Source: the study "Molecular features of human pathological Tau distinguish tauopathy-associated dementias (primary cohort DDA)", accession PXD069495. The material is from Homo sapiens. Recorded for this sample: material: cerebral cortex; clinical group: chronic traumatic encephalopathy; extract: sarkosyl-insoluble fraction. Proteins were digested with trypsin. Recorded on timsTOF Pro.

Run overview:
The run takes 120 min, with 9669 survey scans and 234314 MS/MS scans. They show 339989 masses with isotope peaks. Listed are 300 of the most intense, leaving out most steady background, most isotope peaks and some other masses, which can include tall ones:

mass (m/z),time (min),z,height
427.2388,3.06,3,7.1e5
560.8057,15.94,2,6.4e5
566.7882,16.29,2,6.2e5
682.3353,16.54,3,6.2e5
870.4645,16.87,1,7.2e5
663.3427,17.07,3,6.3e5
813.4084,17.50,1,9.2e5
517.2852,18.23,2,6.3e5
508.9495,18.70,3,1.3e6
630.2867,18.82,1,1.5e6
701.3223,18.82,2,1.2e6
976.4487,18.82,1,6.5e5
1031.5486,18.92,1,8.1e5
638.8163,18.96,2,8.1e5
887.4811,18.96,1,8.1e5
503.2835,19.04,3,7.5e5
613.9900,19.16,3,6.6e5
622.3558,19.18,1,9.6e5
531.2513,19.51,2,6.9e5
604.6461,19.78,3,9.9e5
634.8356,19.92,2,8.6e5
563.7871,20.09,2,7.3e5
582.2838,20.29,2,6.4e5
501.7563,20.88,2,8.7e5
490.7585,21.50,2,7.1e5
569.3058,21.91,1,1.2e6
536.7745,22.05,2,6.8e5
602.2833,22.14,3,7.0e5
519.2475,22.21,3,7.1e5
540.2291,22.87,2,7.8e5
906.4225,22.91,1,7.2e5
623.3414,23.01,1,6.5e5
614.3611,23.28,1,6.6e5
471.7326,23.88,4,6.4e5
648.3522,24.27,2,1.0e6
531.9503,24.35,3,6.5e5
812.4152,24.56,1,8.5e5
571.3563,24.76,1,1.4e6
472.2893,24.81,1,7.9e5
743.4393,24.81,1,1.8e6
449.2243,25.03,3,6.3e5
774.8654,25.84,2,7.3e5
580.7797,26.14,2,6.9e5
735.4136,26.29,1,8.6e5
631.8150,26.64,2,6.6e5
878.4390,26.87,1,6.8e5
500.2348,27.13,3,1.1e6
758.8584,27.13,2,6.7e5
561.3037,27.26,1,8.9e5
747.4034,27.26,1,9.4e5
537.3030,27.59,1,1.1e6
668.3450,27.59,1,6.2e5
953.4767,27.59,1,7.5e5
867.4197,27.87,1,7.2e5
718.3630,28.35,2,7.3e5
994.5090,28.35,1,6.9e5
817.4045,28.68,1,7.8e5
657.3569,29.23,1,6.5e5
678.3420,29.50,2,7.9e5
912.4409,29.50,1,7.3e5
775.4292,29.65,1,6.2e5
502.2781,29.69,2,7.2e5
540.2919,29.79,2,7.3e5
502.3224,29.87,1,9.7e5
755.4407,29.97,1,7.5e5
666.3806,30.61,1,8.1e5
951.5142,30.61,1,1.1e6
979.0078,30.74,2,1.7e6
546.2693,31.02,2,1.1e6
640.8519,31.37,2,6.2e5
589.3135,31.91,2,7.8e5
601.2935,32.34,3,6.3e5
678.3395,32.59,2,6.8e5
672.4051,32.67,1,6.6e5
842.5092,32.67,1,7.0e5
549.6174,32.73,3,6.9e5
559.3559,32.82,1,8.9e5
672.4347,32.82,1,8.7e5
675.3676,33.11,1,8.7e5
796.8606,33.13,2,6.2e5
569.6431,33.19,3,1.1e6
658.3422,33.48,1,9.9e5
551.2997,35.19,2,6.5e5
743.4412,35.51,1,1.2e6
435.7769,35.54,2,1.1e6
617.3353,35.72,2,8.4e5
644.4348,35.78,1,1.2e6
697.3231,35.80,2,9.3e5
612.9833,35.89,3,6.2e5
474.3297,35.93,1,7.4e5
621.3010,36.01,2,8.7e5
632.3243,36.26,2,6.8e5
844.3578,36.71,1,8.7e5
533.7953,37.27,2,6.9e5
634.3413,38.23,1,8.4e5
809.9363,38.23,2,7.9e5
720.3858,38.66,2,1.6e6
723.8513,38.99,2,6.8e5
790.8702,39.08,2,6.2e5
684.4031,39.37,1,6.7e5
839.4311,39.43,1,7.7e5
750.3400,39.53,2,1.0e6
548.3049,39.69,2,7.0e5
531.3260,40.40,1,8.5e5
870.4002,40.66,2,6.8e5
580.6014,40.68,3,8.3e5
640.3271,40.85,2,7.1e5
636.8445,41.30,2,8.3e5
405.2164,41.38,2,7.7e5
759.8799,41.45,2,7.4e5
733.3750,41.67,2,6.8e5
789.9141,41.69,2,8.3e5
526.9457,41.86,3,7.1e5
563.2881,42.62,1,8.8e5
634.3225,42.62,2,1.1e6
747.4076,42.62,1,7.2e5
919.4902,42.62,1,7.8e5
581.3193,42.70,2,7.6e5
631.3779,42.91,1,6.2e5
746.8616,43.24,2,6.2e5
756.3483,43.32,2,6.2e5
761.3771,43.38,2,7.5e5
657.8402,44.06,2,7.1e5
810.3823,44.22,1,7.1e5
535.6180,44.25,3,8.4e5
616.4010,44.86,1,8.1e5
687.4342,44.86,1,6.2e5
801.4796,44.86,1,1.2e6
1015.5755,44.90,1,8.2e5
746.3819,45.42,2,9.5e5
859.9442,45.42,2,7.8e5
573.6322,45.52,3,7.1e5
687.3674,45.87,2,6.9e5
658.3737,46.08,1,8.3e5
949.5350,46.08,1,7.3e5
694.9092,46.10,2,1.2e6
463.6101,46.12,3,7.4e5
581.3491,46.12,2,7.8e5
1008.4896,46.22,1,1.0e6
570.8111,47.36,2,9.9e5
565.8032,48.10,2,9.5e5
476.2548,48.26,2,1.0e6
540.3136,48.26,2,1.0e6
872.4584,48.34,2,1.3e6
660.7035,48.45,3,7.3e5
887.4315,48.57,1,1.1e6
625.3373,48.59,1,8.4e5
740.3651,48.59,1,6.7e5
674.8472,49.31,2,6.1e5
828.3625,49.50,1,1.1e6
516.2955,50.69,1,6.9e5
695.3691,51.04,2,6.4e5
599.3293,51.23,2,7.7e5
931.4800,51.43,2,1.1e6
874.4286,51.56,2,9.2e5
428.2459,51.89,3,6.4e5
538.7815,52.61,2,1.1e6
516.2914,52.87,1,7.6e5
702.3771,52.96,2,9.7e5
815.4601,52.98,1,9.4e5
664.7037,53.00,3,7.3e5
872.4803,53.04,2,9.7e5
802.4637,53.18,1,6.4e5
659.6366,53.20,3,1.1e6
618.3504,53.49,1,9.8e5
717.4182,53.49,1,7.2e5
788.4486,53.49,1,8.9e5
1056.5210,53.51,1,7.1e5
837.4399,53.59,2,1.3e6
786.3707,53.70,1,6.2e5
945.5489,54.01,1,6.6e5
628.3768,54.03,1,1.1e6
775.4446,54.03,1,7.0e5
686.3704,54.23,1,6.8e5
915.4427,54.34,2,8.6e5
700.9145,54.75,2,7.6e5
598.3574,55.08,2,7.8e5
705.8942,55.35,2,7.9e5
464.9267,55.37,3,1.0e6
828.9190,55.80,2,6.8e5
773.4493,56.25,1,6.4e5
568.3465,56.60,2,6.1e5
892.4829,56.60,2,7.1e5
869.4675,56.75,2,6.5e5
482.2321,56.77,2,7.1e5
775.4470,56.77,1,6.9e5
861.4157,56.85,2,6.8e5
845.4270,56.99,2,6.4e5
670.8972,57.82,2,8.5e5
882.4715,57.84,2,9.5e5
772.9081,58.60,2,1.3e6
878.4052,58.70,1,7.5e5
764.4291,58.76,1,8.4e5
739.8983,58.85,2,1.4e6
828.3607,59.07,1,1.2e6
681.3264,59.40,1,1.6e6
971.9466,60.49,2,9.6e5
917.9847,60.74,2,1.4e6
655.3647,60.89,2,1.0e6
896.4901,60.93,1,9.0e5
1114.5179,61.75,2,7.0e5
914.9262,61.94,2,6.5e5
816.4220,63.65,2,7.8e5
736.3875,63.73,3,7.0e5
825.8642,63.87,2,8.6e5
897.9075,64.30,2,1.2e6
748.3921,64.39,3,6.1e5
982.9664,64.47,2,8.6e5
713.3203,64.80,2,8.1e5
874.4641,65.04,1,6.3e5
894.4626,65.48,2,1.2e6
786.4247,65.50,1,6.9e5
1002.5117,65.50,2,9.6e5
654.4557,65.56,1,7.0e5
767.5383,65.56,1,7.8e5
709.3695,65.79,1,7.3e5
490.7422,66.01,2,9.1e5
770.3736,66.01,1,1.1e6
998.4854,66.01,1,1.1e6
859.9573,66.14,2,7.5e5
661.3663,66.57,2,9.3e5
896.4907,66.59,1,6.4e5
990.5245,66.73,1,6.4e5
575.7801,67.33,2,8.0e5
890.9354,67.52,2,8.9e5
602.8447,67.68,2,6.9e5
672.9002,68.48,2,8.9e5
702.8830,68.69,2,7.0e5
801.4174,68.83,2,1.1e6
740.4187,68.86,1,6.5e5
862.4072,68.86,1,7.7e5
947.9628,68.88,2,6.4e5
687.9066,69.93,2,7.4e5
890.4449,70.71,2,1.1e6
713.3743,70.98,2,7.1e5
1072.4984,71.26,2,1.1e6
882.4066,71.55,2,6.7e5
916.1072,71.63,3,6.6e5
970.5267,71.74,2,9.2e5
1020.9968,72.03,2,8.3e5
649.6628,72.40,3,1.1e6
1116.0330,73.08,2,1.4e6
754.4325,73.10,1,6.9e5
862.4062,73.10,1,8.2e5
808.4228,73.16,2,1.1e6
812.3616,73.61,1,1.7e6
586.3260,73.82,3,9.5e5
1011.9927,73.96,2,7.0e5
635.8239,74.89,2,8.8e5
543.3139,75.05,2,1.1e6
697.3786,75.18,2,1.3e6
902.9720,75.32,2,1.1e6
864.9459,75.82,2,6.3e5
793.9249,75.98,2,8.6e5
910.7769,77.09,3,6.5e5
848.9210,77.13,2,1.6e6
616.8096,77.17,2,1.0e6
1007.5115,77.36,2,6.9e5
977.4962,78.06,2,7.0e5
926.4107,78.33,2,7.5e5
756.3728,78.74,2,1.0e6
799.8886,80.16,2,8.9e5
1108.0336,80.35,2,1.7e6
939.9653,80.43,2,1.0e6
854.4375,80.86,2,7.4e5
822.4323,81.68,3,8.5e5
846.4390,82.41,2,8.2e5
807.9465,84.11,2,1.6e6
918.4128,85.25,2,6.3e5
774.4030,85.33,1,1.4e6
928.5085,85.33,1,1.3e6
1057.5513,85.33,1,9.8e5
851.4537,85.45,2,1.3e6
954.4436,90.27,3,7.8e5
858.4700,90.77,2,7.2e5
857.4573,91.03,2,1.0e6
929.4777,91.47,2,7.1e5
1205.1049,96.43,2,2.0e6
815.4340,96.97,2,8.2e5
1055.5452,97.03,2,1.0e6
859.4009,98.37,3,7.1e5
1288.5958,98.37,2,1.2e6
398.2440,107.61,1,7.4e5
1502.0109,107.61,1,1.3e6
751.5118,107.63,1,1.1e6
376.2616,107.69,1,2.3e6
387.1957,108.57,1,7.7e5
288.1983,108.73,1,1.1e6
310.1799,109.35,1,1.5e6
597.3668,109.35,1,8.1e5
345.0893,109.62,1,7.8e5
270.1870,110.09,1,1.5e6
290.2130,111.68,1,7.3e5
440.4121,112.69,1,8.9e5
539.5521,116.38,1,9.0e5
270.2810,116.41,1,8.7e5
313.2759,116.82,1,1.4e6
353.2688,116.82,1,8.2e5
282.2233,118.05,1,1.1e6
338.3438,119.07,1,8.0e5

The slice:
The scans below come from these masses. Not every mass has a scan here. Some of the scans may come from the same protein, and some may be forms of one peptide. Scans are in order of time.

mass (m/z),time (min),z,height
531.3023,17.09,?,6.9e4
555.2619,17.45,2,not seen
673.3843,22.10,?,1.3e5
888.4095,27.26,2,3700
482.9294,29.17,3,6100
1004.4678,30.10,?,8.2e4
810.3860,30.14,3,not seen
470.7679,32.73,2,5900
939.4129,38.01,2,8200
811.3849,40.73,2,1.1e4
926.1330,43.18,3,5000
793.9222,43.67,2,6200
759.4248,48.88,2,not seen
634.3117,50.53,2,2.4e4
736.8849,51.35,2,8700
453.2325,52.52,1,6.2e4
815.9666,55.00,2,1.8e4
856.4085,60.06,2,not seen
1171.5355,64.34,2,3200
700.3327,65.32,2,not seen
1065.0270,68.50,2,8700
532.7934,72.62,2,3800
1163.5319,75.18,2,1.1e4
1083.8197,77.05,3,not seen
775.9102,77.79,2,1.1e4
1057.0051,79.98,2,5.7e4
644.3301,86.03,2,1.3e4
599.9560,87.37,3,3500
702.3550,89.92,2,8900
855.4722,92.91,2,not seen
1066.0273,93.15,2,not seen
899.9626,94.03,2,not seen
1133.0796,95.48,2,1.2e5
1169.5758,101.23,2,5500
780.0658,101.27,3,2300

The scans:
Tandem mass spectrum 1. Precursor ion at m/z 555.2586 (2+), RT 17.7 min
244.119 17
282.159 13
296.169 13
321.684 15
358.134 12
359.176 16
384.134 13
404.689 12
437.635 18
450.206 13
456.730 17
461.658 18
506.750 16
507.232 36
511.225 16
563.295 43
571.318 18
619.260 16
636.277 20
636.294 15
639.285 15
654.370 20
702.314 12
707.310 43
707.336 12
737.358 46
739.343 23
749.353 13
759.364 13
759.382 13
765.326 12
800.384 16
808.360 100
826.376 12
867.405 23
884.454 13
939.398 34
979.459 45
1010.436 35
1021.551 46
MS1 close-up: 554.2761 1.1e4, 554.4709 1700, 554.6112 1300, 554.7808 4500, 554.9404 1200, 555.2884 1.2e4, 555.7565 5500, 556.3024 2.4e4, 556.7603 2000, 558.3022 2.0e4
Assignment: VAMTAEAC[Propionamide]SR
Match confidence: high
Alternative assignments: nothing close
Source protein: TNF receptor-associated factor 2 (TRAF2, Q12933)
Identified fragments:
507.232 y4
636.277 y5
707.310 y6
808.360 y7
939.398 y8
1010.436 y9

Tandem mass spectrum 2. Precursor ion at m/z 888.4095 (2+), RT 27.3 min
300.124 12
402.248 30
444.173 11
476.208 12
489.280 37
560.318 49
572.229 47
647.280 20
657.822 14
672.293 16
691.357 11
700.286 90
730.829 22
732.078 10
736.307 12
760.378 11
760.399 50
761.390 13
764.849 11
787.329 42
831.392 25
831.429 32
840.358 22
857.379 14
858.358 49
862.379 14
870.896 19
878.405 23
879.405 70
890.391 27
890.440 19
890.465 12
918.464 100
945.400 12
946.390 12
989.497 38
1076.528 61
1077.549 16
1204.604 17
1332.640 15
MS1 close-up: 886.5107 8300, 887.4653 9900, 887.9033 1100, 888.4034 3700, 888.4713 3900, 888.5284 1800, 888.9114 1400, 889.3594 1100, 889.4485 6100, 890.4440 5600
Assignment: DPSGSQQSASAAEASGGLR
Match confidence: high
Alternative assignments: nothing close
Source protein: Sphingosine 1-phosphate receptor 5 (S1PR5, Q9H228)
Identified fragments:
402.248 y4
489.280 y5
560.318 y6
760.399 y8
831.429 y9
918.464 y10
989.497 y11
1076.528 y12
1204.604 y13
1332.640 y14
300.124 b3
444.173 b5
572.229 b6
700.286 b7
787.329 b8
858.358 b9
945.400 b10
657.822 y14-H2O++
840.358 b9-H2O
672.293 a7
879.405 p-H2O++

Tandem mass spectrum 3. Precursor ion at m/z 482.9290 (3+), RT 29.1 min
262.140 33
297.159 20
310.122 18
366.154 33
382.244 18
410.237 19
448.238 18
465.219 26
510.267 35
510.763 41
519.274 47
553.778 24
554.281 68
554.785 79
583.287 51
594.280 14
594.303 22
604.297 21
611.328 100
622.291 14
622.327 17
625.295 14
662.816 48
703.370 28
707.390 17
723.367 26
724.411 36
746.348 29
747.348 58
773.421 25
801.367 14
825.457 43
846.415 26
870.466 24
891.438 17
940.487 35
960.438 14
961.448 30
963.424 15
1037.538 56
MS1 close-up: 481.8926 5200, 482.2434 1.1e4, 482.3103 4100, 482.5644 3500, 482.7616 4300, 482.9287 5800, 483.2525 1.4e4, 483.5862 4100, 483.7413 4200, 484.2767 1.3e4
Assignment: IGS[Dehydrated]VAPDTINNHVK
Match confidence: very low
Alternative assignments: nothing close
Source protein: Nuclear receptor-binding protein (NRBP1, Q9UHY1), if the peptide is right
Identified fragments:
611.328 y5
724.411 y6
825.457 y7
940.487 y8
1037.538 y9
519.274 y9++
554.785 y10++
410.237 b5
622.327 b7
723.367 b8
594.303 y5-NH3
707.390 y6-NH3
510.267 y9-H2O++
510.763 y9-NH3++
382.244 a5
366.154 NNH internal
465.219 NNHV internal

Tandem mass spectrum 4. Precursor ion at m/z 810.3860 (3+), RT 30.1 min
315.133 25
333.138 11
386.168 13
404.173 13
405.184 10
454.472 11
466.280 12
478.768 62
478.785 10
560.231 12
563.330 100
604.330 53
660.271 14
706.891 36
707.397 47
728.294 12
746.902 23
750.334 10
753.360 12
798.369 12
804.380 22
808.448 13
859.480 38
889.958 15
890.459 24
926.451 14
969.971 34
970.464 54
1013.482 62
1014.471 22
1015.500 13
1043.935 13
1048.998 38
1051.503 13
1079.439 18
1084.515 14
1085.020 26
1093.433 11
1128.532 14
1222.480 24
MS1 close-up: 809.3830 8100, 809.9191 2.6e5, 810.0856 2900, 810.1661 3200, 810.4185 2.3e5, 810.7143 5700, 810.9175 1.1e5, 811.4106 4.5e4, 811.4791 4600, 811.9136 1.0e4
Assignment: SSSAASSDDEREPPGPPGAAPPPPR
Match confidence: high
Alternative assignments: nothing close
Source protein: PiggyBac transposable element-derived protein 5 (PGBD5, Q8N414)
Identified fragments:
466.280 y4
563.330 y5
859.480 y9
478.768 y10++
604.330 y13++
746.902 y15++
926.451 y18++
969.971 y19++
1013.482 y20++
1048.998 y21++
1084.515 y22++
333.138 b4
404.173 b5
1093.433 b11
1222.480 b12
660.271 b13++
315.133 b4-H2O
386.168 b5-H2O
560.231 b7-H2O
728.294 b15-H2O++
804.380 p-H2O+++
1085.020 y22++ isotope

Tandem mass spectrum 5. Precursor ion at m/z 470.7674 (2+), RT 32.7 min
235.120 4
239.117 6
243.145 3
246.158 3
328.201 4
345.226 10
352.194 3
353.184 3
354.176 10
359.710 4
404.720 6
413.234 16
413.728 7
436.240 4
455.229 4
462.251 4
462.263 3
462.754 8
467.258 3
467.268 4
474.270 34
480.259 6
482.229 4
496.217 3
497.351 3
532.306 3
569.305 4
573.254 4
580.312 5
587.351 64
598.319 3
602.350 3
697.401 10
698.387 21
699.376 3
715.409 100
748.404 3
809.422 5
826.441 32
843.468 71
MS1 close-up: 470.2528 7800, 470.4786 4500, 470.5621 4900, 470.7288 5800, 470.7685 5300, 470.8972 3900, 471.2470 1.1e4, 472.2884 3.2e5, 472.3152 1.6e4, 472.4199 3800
Assignment: PQQIEVAR
Match confidence: high
Alternative assignments: nothing close
Source protein: Far upstream element-binding protein 3 (FUBP3, Q96I24)
Identified fragments:
246.158 y2
345.226 y3
474.270 y4
587.351 y5
715.409 y6
843.468 y7
354.176 b3
467.258 b4
328.201 y3-NH3
697.401 y6-H2O
698.387 y6-NH3
826.441 y7-NH3
413.234 y7-H2O++
413.728 y7-NH3++
748.404 b7-H2O
462.251 p-NH3++

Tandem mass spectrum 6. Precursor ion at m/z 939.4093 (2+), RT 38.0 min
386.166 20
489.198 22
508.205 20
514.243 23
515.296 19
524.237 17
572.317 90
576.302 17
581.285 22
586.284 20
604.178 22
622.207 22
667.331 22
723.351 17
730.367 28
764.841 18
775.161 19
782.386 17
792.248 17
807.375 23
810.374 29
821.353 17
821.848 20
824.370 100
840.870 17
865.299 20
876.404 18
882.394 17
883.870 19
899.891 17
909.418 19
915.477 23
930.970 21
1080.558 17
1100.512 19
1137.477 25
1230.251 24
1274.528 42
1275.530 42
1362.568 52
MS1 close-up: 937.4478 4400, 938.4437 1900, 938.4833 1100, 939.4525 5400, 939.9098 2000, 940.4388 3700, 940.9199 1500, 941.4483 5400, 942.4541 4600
Assignment: STQSLSGYEDSGSSLM[Oxidation]GR
Match confidence: low
Alternative assignments: nothing close
Source protein: Protein unc-13 homolog C (UNC13C, Q8NB66), if the peptide is right
Identified fragments:
723.351 y7
810.374 y8
1274.528 y12
824.370 b8
515.296 y5-CH4SO
386.166 b4-H2O
586.284 b6-H2O
1137.477 b11-H2O
1275.530 y12 isotope

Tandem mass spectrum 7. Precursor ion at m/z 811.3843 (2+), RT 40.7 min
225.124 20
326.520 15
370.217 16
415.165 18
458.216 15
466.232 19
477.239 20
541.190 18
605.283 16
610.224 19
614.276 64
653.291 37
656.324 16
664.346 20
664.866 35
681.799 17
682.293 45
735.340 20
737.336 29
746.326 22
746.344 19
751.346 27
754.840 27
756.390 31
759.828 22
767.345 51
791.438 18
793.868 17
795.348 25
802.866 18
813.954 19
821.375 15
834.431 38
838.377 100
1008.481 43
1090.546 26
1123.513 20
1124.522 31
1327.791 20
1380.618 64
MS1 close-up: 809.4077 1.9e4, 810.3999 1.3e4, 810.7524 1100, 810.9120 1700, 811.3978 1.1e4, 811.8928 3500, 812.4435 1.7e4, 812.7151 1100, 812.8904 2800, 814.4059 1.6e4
Assignment: LQQEDGISFEYHR
Match confidence: high
Alternative assignments: nothing close
Source protein: Carboxypeptidase E (CPE, P16870)
Identified fragments:
751.346 y5
838.377 y6
1008.481 y8
1123.513 y9
1380.618 y11
754.840 y12++
614.276 b5
458.216 y3-NH3
681.799 y11-H2O++
682.293 y11-NH3++
746.326 y12-NH3++
225.124 b2-NH3
653.291 b6-H2O
767.345 b7-NH3
802.866 p-NH3++

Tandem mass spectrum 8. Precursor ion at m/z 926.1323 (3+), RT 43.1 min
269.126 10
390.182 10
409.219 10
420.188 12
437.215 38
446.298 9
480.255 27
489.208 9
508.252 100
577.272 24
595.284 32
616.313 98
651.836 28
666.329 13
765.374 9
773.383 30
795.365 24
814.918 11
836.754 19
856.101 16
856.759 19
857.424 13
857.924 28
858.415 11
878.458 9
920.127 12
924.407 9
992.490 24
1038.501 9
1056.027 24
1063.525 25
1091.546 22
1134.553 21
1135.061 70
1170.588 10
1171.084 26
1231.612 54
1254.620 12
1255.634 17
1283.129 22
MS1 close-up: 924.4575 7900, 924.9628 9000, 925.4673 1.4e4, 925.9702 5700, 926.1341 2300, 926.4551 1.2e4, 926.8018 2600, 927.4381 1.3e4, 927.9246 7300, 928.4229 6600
Assignment: unassigned

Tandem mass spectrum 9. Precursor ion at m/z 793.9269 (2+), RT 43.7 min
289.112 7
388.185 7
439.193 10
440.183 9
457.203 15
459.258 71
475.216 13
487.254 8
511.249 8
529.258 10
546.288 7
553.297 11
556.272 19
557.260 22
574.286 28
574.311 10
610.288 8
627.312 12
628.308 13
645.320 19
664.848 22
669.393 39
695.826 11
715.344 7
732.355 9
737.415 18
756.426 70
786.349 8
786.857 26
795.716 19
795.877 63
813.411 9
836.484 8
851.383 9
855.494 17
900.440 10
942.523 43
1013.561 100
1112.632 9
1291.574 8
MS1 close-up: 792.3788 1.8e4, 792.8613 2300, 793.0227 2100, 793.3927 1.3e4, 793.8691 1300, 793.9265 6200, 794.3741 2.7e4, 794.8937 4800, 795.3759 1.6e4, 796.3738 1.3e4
Assignment: SVSSNVASVSPIPAGSK
Match confidence: fairly high
Alternative assignments: nothing close
Source protein: Cytoplasmic dynein 1 light intermediate chain 1 (DYNC1LI1, Q9Y6G9)
Identified fragments:
459.258 y5
669.393 y7
756.426 y8
855.494 y9
942.523 y10
1013.561 y11
1112.632 y12
475.216 b5
574.286 b6
645.320 b7
732.355 b8
457.203 b5-H2O
556.272 b6-H2O
557.260 b6-NH3
627.312 b7-H2O
813.411 b9-H2O
900.440 b10-H2O
546.288 a6
388.185 VSSN internal

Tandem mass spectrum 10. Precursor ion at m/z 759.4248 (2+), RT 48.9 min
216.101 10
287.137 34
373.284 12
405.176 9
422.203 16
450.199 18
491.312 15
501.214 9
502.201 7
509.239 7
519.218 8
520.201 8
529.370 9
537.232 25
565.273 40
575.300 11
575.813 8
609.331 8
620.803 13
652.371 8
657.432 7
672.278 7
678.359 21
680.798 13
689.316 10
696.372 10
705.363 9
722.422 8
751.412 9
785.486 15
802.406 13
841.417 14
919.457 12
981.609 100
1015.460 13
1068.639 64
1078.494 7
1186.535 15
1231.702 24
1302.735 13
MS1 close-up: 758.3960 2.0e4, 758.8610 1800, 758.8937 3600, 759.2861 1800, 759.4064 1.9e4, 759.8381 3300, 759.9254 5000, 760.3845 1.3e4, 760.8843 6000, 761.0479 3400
Assignment: TNAYSPVQQGVIIK
Match confidence: high
Alternative assignments: nothing close
Source protein: PiggyBac transposable element-derived protein 5 (PGBD5, Q8N414)
Identified fragments:
373.284 y3
529.370 y5
657.432 y6
785.486 y7
981.609 y9
491.312 y9++
1068.639 y10
1231.702 y11
1302.735 y12
216.101 b2
287.137 b3
450.199 b4
537.232 b5
519.218 b5-H2O
520.201 b5-NH3
422.203 a4
509.239 a5

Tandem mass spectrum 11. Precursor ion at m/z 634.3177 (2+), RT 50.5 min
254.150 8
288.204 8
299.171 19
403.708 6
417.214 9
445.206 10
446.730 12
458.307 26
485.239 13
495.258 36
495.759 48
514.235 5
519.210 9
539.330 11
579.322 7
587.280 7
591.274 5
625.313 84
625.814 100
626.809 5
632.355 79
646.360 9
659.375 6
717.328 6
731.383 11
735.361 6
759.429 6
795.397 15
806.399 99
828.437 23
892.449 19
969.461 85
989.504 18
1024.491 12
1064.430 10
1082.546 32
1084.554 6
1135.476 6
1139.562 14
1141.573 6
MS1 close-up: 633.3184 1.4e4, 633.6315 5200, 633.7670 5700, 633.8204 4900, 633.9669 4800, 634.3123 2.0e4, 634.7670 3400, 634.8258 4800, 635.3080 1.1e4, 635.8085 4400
Assignment: QGIYC[Propionamide]C[Propionamide]GLLR
Match confidence: high
Alternative assignments: nothing close
Source protein: PiggyBac transposable element-derived protein 5 (PGBD5, Q8N414)
Identified fragments:
288.204 y2
458.307 y4
632.355 y5
806.399 y6
403.708 y6++
969.461 y7
485.239 y7++
1082.546 y8
1139.562 y9
299.171 b3
445.206 b4-NH3
625.313 p-H2O++
625.814 p-H2O++ isotope

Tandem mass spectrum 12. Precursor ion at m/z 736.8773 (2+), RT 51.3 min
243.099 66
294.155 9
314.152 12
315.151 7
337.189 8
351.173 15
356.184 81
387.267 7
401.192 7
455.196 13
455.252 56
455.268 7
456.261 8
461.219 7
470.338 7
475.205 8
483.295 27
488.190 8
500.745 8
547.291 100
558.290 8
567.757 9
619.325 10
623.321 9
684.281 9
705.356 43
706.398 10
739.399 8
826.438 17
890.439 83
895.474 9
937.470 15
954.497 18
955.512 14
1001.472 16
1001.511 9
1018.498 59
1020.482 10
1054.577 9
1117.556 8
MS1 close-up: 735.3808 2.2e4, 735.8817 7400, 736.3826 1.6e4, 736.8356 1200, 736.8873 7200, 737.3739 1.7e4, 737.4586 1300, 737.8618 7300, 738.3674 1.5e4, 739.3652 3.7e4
Assignment: [Acetyl]-AELVQGQSAPVGM[Oxidation]K
Match confidence: high
Alternative assignments: nothing close
Source protein: Far upstream element-binding protein 3 (FUBP3, Q96I24)
Identified fragments:
351.173 y3
547.291 y5
705.356 y7
890.439 y9
1018.498 y10
1117.556 y11
243.099 b2
356.184 b3
455.252 b4
483.295 y5-CH4SO
826.438 y9-CH4SO
954.497 y10-CH4SO
1001.472 y10-NH3
500.745 y10-H2O++

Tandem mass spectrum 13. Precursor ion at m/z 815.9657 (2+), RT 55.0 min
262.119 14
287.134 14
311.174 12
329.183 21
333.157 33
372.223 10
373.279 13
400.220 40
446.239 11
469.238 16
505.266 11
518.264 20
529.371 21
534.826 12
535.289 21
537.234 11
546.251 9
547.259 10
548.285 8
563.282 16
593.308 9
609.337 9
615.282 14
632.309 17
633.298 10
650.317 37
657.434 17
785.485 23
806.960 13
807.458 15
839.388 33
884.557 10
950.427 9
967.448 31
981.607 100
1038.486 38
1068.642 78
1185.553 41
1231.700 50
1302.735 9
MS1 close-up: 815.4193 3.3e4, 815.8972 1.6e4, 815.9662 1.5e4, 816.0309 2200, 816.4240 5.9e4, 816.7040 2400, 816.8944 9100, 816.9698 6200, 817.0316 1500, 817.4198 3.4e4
Relative to scan 10, the neutral mass is about 113.08 Da heavier. Shared peaks include that scan's y3, y5, y6, y7, y9, y10, y11 and y12. Shifted by that mass: scan 10's b2 to 329.183 (b3 here), b3 to 400.220 (b4 here), b4 to 563.282 (b5 here), b5 to 650.317 (b6 here).
Assignment: LTNAYSPVQQGVIIK
Match confidence: high
Alternative assignments: nothing close
Source protein: PiggyBac transposable element-derived protein 5 (PGBD5, Q8N414)
Identified fragments:
373.279 y3
529.371 y5
657.434 y6
785.485 y7
884.557 y8
981.607 y9
1068.642 y10
534.826 y10++
1231.700 y11
1302.735 y12
329.183 b3
400.220 b4
563.282 b5
650.317 b6
311.174 b3-H2O
546.251 b5-NH3
632.309 b6-H2O
633.298 b6-NH3
372.223 a4
535.289 a5
806.960 p-H2O++
807.458 p-NH3++
287.134 TNA internal
609.337 PVQQGV internal

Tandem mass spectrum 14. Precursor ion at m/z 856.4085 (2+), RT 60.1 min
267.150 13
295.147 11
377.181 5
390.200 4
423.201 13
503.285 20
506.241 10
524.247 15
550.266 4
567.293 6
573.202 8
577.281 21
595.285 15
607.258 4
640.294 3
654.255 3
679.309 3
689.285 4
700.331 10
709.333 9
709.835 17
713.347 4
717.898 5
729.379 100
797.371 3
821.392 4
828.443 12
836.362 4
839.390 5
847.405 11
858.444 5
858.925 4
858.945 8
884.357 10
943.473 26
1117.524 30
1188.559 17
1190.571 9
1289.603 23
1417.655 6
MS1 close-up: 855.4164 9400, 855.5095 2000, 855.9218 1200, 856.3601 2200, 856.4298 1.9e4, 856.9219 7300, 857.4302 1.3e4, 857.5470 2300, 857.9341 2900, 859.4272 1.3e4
Assignment: FFQTAC[Propionamide]DVPELQDK
Match confidence: high
Alternative assignments: nothing close
Source protein: Ras GTPase-activating-like protein IQGAP1 (IQGAP1, P46940)
Identified fragments:
390.200 y3
503.285 y4
729.379 y6
828.443 y7
943.473 y8
1117.524 y9
1188.559 y10
1289.603 y11
1417.655 y12
709.333 y12++
295.147 b2
423.201 b3
524.247 b4
595.285 b5
884.357 b7
550.266 y9-H2O++
700.331 y12-H2O++
506.241 b4-H2O
577.281 b5-H2O
267.150 a2
567.293 a5
847.405 p-H2O++
377.181 FQT internal

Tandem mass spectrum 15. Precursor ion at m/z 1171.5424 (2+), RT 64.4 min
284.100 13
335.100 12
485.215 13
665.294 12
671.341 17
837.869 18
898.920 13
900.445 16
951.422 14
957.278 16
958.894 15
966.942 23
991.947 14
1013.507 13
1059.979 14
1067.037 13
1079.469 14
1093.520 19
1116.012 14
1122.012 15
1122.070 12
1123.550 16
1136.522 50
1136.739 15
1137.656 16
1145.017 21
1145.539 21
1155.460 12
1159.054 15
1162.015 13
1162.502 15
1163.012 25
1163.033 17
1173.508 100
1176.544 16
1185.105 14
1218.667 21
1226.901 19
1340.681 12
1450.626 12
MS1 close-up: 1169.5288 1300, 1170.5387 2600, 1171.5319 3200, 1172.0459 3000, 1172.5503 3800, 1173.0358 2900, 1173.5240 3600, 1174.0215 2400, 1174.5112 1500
Assignment: AILQENGC[Propionamide]LSDSDM[Oxidation]FSQAGLR
Match confidence: low
Alternative assignments: nothing close
Source protein: Leucine-rich PPR motif-containing protein, mitochondrial (LRPPRC, P42704), if the peptide is right
Identified fragments:
665.294 y12++
958.894 y17++
1079.469 y19++
1013.507 b9
1163.033 p-NH3++

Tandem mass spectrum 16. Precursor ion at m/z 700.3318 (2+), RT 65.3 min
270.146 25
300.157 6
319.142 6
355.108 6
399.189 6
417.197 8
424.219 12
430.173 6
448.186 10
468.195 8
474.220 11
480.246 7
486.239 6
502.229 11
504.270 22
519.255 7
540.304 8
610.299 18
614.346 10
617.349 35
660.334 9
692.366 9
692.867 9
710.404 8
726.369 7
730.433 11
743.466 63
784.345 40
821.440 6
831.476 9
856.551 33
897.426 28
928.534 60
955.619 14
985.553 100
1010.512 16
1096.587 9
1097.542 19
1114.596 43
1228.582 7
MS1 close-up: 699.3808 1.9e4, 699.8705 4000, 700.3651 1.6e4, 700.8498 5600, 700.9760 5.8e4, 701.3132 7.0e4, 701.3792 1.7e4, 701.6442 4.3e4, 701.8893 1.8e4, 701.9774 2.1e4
Assignment: GNMSLIC[Propionamide]WYNK
Match confidence: high
Alternative assignments: nothing close
Source protein: PiggyBac transposable element-derived protein 5 (PGBD5, Q8N414)
Identified fragments:
424.219 y3
610.299 y4
784.345 y5
897.426 y6
1010.512 y7
1097.542 y8
1228.582 y9

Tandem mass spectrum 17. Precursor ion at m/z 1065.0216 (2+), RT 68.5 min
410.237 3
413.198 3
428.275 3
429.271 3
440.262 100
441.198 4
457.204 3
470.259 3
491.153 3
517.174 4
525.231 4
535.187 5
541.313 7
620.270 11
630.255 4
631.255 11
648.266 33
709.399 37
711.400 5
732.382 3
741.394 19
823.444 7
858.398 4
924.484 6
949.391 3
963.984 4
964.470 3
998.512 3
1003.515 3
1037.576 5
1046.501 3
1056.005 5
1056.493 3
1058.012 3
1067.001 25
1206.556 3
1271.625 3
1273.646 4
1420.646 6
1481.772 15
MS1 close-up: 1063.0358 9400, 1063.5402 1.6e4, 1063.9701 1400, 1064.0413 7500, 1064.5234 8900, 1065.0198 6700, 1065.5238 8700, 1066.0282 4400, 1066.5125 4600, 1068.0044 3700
Assignment: SDC[Propionamide]TGLPLSM[Oxidation]LTNPATPPAR
Match confidence: high
Alternative assignments: nothing close
Source protein: PiggyBac transposable element-derived protein 5 (PGBD5, Q8N414)
Identified fragments:
440.262 y4
541.313 y5
709.399 y7
823.444 y8
924.484 y9
1037.576 y10
1271.625 y12
1481.772 y14
741.394 y14++
963.984 y18++
535.187 b5
648.266 b6
858.398 b8
1420.646 b13
732.382 y14-H2O++
517.174 b5-H2O
630.255 b6-H2O
620.270 a6
1056.005 p-H2O++
1056.493 p-NH3++

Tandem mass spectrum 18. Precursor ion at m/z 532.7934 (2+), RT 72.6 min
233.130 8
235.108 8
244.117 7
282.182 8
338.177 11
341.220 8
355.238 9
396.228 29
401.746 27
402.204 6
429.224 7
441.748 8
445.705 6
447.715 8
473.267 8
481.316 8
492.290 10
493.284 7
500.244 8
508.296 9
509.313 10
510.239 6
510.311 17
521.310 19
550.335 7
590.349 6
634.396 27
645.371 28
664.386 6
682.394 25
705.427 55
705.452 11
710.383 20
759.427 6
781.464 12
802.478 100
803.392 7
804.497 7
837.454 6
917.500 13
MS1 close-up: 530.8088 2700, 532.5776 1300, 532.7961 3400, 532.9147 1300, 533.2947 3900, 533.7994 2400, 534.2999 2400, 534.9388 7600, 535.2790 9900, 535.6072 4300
Assignment: FDPALNLFK
Match confidence: high
Alternative assignments: nothing close
Source protein: Ubiquitin-protein ligase E3B (UBE3B, Q7Z3V4)
Identified fragments:
521.310 y4
634.396 y5
705.427 y6
802.478 y7
401.746 y7++
917.500 y8
235.108 a2
282.182 PAL internal
341.220 LNL internal

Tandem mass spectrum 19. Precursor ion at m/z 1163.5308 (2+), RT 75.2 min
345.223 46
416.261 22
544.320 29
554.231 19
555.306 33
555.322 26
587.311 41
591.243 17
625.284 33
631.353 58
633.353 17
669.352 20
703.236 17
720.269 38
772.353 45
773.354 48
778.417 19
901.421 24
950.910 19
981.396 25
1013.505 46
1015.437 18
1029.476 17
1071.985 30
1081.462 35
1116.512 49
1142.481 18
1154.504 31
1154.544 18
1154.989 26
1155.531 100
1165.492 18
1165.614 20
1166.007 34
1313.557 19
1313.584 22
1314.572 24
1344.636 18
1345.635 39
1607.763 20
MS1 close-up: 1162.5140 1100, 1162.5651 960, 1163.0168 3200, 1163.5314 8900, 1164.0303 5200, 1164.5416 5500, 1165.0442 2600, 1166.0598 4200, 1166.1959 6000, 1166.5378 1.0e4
Assignment: AILQENGC[Propionamide]LSDSDMFSQAGLR
Match confidence: fairly high
Alternative assignments: nothing close
Source protein: Leucine-rich PPR motif-containing protein, mitochondrial (LRPPRC, P42704)
Identified fragments:
345.223 y3
416.261 y4
544.320 y5
631.353 y6
778.417 y7
1313.584 y12
950.910 y17++
555.306 b5
669.352 b6
1013.505 b9
1154.544 p-H2O++

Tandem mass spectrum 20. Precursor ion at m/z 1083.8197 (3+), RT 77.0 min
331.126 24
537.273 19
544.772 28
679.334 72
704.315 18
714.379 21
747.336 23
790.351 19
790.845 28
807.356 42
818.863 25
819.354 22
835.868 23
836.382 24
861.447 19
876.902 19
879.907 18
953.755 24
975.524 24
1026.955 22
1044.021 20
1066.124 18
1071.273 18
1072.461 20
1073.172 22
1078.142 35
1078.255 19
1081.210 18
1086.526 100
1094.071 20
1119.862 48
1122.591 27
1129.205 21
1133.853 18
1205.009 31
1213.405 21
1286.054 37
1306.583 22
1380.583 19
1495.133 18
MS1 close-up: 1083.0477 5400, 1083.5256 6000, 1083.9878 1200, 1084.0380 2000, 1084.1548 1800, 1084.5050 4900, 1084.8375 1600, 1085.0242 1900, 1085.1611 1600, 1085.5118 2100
Assignment: YESLHISDDVFGESGPDSGGNPFYSTSAASR
Match confidence: low
Alternative assignments: nothing close
Source protein: PiggyBac transposable element-derived protein 5 (PGBD5, Q8N414), if the peptide is right
Identified fragments:
679.334 y7
1086.526 y10
807.356 y16++
835.868 y17++
1306.583 b11
790.351 b14++
818.863 b15++
1286.054 b24++
1078.142 p-NH3+++
331.126 GESG internal
790.845 b14++ isotope

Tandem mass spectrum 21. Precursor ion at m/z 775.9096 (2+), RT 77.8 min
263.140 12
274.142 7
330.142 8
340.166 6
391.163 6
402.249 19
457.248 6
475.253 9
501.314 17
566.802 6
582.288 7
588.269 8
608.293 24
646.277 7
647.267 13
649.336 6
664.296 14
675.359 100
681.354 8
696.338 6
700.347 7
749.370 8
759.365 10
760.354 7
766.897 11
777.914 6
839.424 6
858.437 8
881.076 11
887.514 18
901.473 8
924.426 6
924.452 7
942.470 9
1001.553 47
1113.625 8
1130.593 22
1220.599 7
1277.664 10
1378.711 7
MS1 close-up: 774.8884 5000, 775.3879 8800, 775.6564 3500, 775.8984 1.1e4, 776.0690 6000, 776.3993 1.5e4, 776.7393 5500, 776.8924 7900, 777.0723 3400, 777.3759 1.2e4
Assignment: TATFENIVC[Propionamide]VLNR
Match confidence: high
Alternative assignments: nothing close
Source protein: TNF receptor-associated factor 2 (TRAF2, Q12933)
Identified fragments:
402.249 y3
501.314 y4
675.359 y5
887.514 y7
1001.553 y8
1130.593 y9
1277.664 y10
1378.711 y11
274.142 b3
664.296 b6
681.354 y11-NH3++
646.277 b6-H2O
647.267 b6-NH3
759.365 b7-H2O
760.354 b7-NH3
858.437 b8-H2O
766.897 p-H2O++
391.163 FEN internal
Likely co-fragmented peptide: NSQSFFSGLFGGSSK (2+), giving b3 330.142, y6 582.288, y9 839.424, y12 1220.599

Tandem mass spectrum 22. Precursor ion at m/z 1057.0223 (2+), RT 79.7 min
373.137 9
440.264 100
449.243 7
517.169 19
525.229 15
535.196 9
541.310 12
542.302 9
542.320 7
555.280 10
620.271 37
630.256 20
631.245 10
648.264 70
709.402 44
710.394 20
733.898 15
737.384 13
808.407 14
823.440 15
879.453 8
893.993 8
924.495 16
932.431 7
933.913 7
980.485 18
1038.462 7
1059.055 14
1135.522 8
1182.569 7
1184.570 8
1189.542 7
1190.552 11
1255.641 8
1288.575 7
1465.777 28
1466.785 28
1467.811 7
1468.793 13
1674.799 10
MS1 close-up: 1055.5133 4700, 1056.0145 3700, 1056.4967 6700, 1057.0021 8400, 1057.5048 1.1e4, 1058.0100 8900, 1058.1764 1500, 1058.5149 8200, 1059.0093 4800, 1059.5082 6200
Relative to scan 17, this peptide measures about 16.00 Da lighter. Recurring here: that scan's b6, y4, y5, y7, y8 and y9. Shifted by that mass: that scan's y12 to 1255.641, y14 to 1465.777.
Assignment: SDC[Propionamide]TGLPLSMLTNPATPPAR
Match confidence: fairly high
Alternative assignments: nothing close
Source protein: PiggyBac transposable element-derived protein 5 (PGBD5, Q8N414)
Identified fragments:
440.264 y4
541.310 y5
709.402 y7
823.440 y8
924.495 y9
1255.641 y12
1465.777 y14
648.264 b6
1189.542 b11
517.169 b5-H2O
630.256 b6-H2O
620.271 a6
542.302 PLSML internal
1466.785 y14 isotope

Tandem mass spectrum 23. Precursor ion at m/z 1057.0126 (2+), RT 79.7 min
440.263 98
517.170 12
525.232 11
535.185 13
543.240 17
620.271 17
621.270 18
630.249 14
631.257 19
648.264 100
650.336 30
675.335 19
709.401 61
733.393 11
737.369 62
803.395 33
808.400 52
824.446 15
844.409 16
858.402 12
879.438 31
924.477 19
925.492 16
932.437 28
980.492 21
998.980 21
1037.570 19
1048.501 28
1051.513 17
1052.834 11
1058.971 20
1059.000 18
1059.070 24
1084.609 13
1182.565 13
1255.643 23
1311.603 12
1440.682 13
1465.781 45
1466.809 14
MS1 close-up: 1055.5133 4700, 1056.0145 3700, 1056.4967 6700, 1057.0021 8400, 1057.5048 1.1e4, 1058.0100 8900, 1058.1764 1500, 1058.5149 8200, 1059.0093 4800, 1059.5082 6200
The same precursor as scan 22 and at about the same time. The peaks in common include that scan's b6, y4, y7, y9, y12 and y14.
Assignment: SDC[Propionamide]TGLPLSMLTNPATPPAR
Match confidence: fairly high
Alternative assignments: nothing close
Source protein: PiggyBac transposable element-derived protein 5 (PGBD5, Q8N414)
Identified fragments:
440.263 y4
709.401 y7
924.477 y9
1037.570 y10
1255.643 y12
1465.781 y14
733.393 y14++
535.185 b5
648.264 b6
858.402 b8
517.170 b5-H2O
630.249 b6-H2O
620.271 a6
1048.501 p-NH3++

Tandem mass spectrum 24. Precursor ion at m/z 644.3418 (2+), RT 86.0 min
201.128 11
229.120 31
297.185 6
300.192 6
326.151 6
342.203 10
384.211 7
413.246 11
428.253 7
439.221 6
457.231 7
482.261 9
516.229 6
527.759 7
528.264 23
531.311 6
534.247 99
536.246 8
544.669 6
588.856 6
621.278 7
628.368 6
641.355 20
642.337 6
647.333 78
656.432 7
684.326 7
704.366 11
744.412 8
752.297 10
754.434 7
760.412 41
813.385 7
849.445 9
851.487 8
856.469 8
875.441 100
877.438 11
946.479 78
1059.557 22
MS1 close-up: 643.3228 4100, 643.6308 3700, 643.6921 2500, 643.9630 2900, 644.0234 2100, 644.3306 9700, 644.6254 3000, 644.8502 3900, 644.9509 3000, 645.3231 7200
Assignment: DLLADLIGC[Propionamide]QR
Match confidence: high
Alternative assignments: nothing close
Source protein: Serine/threonine-protein kinase PRP4 homolog (PRP4K, Q13523)
Identified fragments:
534.247 y4
647.333 y5
760.412 y6
875.441 y7
946.479 y8
1059.557 y9
229.120 b2
342.203 b3
413.246 b4
528.264 b5
641.355 b6
754.434 b7

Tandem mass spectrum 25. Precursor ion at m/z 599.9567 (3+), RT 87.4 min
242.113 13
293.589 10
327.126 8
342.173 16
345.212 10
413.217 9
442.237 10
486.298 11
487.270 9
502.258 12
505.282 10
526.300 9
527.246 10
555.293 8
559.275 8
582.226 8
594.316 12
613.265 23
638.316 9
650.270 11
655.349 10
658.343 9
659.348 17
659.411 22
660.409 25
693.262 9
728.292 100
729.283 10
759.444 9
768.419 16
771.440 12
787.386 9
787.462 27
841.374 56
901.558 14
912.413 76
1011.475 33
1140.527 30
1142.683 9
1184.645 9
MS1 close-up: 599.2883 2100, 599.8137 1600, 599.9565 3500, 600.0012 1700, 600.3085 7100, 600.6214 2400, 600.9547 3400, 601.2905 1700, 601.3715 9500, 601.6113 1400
Assignment: GDLSTALEVAIDC[Propionamide]YEK
Match confidence: fairly high
Alternative assignments: nothing close
Source protein: Leucine-rich PPR motif-containing protein, mitochondrial (LRPPRC, P42704)
Identified fragments:
613.265 y4
728.292 y5
841.374 y6
912.413 y7
1011.475 y8
1140.527 y9
658.343 b7
787.386 b8
527.246 b6-H2O
Likely co-fragmented peptide: NVQALEIELQSQLALK (3+), giving b4 413.217, b5 526.300, y6 659.411, y7 787.462, y10 1142.683

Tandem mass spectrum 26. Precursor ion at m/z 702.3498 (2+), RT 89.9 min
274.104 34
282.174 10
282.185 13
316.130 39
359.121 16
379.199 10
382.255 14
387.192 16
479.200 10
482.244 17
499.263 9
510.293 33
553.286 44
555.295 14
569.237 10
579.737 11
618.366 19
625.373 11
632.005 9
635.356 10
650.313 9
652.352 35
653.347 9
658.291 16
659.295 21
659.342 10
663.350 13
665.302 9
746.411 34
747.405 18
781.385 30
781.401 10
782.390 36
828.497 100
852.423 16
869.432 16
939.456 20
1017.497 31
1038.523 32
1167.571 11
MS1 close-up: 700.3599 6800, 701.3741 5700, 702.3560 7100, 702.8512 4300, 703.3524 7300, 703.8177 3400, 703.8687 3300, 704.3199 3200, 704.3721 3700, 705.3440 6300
Assignment: SGEIPC[Propionamide]PLAVEAF
Match confidence: high
Alternative assignments: nothing close
Source protein: PiggyBac transposable element-derived protein 5 (PGBD5, Q8N414)
Identified fragments:
746.411 y7
1017.497 y9
274.104 b3
387.192 b4
658.291 b6
939.456 b9
1038.523 b10
1167.571 b11
482.244 IPC[Propionamide]P internal
510.293 PLAVE internal
652.352 PC[Propionamide]PLAV internal

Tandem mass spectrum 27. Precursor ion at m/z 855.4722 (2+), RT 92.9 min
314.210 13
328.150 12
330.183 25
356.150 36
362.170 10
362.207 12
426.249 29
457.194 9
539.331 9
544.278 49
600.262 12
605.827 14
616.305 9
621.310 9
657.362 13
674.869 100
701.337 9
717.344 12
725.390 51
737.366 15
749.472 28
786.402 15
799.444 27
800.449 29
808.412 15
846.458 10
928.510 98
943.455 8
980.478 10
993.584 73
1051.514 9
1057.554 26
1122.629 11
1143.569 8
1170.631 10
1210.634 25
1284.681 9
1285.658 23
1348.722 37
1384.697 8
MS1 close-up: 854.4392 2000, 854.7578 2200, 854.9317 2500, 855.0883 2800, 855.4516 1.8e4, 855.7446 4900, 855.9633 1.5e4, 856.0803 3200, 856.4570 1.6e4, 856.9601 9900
Assignment: FLTPEEPFPLLGPPR
Match confidence: high
Alternative assignments: nothing close
Source protein: Protein FAM199X (FAM199X, Q6PEV8)
Identified fragments:
426.249 y4
539.331 y5
749.472 y7
993.584 y9
1122.629 y10
1348.722 y12
674.869 y12++
725.390 y13++
362.207 b3
717.344 b6
1284.681 b11
943.455 b8-H2O
846.458 p-H2O++
328.150 TPE internal
457.194 TPEE internal
600.262 PEEPF internal

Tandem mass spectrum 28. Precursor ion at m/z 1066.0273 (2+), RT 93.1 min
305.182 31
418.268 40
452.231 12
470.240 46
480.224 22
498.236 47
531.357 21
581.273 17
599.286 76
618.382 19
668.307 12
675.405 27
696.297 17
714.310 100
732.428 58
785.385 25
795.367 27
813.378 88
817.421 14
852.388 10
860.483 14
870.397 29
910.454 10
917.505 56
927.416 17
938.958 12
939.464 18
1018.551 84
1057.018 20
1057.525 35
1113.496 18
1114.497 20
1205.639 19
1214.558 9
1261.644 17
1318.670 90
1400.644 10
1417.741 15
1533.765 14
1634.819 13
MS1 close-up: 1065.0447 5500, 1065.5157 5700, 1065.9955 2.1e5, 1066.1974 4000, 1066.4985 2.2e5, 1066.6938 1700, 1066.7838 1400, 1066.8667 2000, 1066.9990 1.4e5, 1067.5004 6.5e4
Assignment: none found

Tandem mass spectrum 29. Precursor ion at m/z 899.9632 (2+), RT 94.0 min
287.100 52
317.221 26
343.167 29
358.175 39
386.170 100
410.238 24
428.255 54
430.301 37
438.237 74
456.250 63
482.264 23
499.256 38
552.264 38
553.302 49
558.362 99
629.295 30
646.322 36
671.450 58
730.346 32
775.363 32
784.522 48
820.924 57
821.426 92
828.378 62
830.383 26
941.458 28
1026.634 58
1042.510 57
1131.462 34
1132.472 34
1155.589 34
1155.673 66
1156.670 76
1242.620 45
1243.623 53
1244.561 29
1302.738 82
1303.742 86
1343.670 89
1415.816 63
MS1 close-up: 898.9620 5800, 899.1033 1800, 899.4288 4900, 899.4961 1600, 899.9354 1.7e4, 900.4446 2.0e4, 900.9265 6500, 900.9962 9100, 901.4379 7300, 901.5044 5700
Assignment: TGPSITSLTLFEEFEK
Match confidence: high
Alternative assignments: nothing close
Source protein: PiggyBac transposable element-derived protein 5 (PGBD5, Q8N414)
Identified fragments:
552.264 y4
828.378 y6
941.458 y7
1042.510 y8
1155.589 y9
1242.620 y10
1343.670 y11
820.924 y14++
343.167 b4
456.250 b5
438.237 b5-H2O
821.426 y14++ isotope
1243.623 y10 isotope

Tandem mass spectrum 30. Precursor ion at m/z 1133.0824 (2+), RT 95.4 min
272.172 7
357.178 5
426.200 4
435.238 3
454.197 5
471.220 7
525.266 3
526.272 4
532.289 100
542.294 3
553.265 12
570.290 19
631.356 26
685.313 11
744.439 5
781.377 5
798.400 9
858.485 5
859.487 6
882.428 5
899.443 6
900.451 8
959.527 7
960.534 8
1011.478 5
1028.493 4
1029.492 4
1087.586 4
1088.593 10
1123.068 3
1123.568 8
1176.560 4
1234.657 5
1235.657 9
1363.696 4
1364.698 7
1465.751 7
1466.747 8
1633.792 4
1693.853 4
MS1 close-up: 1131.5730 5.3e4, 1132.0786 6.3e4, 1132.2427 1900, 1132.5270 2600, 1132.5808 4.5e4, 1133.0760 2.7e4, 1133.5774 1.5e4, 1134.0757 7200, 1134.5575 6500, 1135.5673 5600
Assignment: GIPSSQTYESMAIKLSTPEPK isolated at M+1
Match confidence: very low
Alternative assignments: AFSSAAVLM[Oxidation]HHSKEVHGRER (very low)
The evidence is split between these peptides.
Source protein: Protein unc-13 homolog C (UNC13C, Q8NB66), if the peptide is right
Identified fragments for the first candidate:
570.290 b6
1693.853 b16
553.265 b6-NH3
542.294 a6
1123.568 p-H2O++

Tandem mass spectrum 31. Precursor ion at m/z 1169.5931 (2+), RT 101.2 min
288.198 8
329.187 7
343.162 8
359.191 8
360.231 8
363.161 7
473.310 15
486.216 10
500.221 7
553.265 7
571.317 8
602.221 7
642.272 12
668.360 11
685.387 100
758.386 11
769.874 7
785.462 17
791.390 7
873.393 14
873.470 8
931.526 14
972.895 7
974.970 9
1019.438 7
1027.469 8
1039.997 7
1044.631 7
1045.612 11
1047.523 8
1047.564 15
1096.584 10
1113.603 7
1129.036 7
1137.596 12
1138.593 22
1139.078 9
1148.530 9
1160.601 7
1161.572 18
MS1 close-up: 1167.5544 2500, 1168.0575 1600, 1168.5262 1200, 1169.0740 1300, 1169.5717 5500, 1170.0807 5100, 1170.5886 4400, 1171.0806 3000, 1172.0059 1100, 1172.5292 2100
Assignment: M[Oxidation]PPSASAVDFFQLFVPDNVLK
Match confidence: fairly high
Alternative assignments: nothing close
Source protein: PiggyBac transposable element-derived protein 5 (PGBD5, Q8N414)
Identified fragments:
473.310 y4
685.387 y6
931.526 y8
1047.564 y19++
500.221 b5
1019.438 b10
571.317 y5-NH3
668.360 y6-NH3
1148.530 b11-H2O
1137.596 p-CH4SO++
1160.601 p-H2O++
343.162 PSAS internal
360.231 LFV internal

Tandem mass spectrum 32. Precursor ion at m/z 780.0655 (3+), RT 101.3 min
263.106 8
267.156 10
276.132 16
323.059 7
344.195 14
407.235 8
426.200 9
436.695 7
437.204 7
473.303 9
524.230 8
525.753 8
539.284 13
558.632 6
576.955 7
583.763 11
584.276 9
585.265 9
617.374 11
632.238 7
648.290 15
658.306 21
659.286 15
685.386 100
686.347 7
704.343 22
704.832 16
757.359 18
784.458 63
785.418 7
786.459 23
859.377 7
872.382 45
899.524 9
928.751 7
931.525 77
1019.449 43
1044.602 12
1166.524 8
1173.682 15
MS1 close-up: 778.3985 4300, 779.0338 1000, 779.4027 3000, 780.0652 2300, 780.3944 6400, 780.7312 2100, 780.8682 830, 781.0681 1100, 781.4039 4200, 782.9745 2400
Same neutral mass as scan 31, in a different charge state and at about the same time. Recurring here: that scan's b10, y4, y6 and y8.
Assignment: M[Oxidation]PPSASAVDFFQLFVPDNVLK
Match confidence: fairly high
Alternative assignments: nothing close
Source protein: PiggyBac transposable element-derived protein 5 (PGBD5, Q8N414)
Identified fragments:
473.303 y4
685.386 y6
784.458 y7
931.525 y8
1044.602 y9
757.359 b8
872.382 b9
1019.449 b10
1166.524 b11
276.132 FQ internal
344.195 FVP internal
426.200 VPDN internal
539.284 PDNVL internal

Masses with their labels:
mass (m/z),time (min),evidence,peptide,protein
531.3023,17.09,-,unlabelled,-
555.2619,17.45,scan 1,VAMTAEAC[Propionamide]SR,TRAF2
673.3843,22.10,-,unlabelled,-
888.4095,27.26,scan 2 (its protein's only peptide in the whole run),DPSGSQQSASAAEASGGLR,S1PR5 (rests on one peptide)
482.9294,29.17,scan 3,IGS[Dehydrated]VAPDTINNHVK (only a guess),"NRBP1, if the peptide is right"
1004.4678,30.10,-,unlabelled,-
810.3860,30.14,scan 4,SSSAASSDDEREPPGPPGAAPPPPR,PGBD5
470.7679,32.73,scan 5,PQQIEVAR,FUBP3
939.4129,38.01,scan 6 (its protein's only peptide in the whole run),STQSLSGYEDSGSSLM[Oxidation]GR (uncertain),"UNC13C, if the peptide is right (rests on one peptide)"
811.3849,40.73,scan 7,LQQEDGISFEYHR,CPE
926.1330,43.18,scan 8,unlabelled,-
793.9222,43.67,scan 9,SVSSNVASVSPIPAGSK,DYNC1LI1
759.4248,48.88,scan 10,TNAYSPVQQGVIIK,PGBD5
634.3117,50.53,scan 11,QGIYC[Propionamide]C[Propionamide]GLLR,PGBD5
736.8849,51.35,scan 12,[Acetyl]-AELVQGQSAPVGM[Oxidation]K,FUBP3
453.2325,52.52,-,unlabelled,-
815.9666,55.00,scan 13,LTNAYSPVQQGVIIK,PGBD5
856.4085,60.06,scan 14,FFQTAC[Propionamide]DVPELQDK,IQGAP1
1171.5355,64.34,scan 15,AILQENGC[Propionamide]LSDSDM[Oxidation]FSQAGLR (uncertain),"LRPPRC, if the peptide is right"
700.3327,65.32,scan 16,GNMSLIC[Propionamide]WYNK,PGBD5
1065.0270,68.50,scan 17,SDC[Propionamide]TGLPLSM[Oxidation]LTNPATPPAR,PGBD5
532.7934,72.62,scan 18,FDPALNLFK,UBE3B
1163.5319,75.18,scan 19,AILQENGC[Propionamide]LSDSDMFSQAGLR,LRPPRC
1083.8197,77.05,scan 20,YESLHISDDVFGESGPDSGGNPFYSTSAASR (uncertain),"PGBD5, if the peptide is right"
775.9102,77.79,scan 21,TATFENIVC[Propionamide]VLNR,TRAF2
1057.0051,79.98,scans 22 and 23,SDC[Propionamide]TGLPLSMLTNPATPPAR,PGBD5
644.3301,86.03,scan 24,DLLADLIGC[Propionamide]QR,PRP4K
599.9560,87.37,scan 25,GDLSTALEVAIDC[Propionamide]YEK,LRPPRC
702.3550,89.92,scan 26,SGEIPC[Propionamide]PLAVEAF,PGBD5
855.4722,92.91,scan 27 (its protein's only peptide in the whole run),FLTPEEPFPLLGPPR,FAM199X (rests on one peptide)
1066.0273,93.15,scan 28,unlabelled,-
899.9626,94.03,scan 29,TGPSITSLTLFEEFEK,PGBD5
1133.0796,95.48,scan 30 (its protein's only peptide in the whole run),GIPSSQTYESMAIKLSTPEPK isolated at M+1 (only a guess),"UNC13C, if the peptide is right (rests on one peptide)"
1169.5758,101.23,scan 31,M[Oxidation]PPSASAVDFFQLFVPDNVLK,PGBD5
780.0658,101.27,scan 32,M[Oxidation]PPSASAVDFFQLFVPDNVLK,PGBD5

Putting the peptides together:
- Scans 1 and 21: 2 peptides of TNF receptor-associated factor 2 (TRAF2, Q12933). These scans cover residues 279-291 and 296-305 of its 501 residues.
- Scans 4, 10, 11, 13, 16, 17, 22, 23, 26, 29, 31 and 32: 9 peptides of PiggyBac transposable element-derived protein 5 (PGBD5, Q8N414). These scans cover residues 54-78, 116-136, 342-367, 371-390, 399-409, 415-429 and 432-444 of its 524 residues. Scan 20 may belong here too.
- Scans 5 and 12: 2 peptides of Far upstream element-binding protein 3 (FUBP3, Q96I24). These scans cover residues 2-15 and 411-418 of its 572 residues.
- Scans 19 and 25: 2 peptides of Leucine-rich PPR motif-containing protein, mitochondrial (LRPPRC, P42704). These scans cover residues 493-513 and 836-851 of its 1394 residues. Scan 15 may belong here too.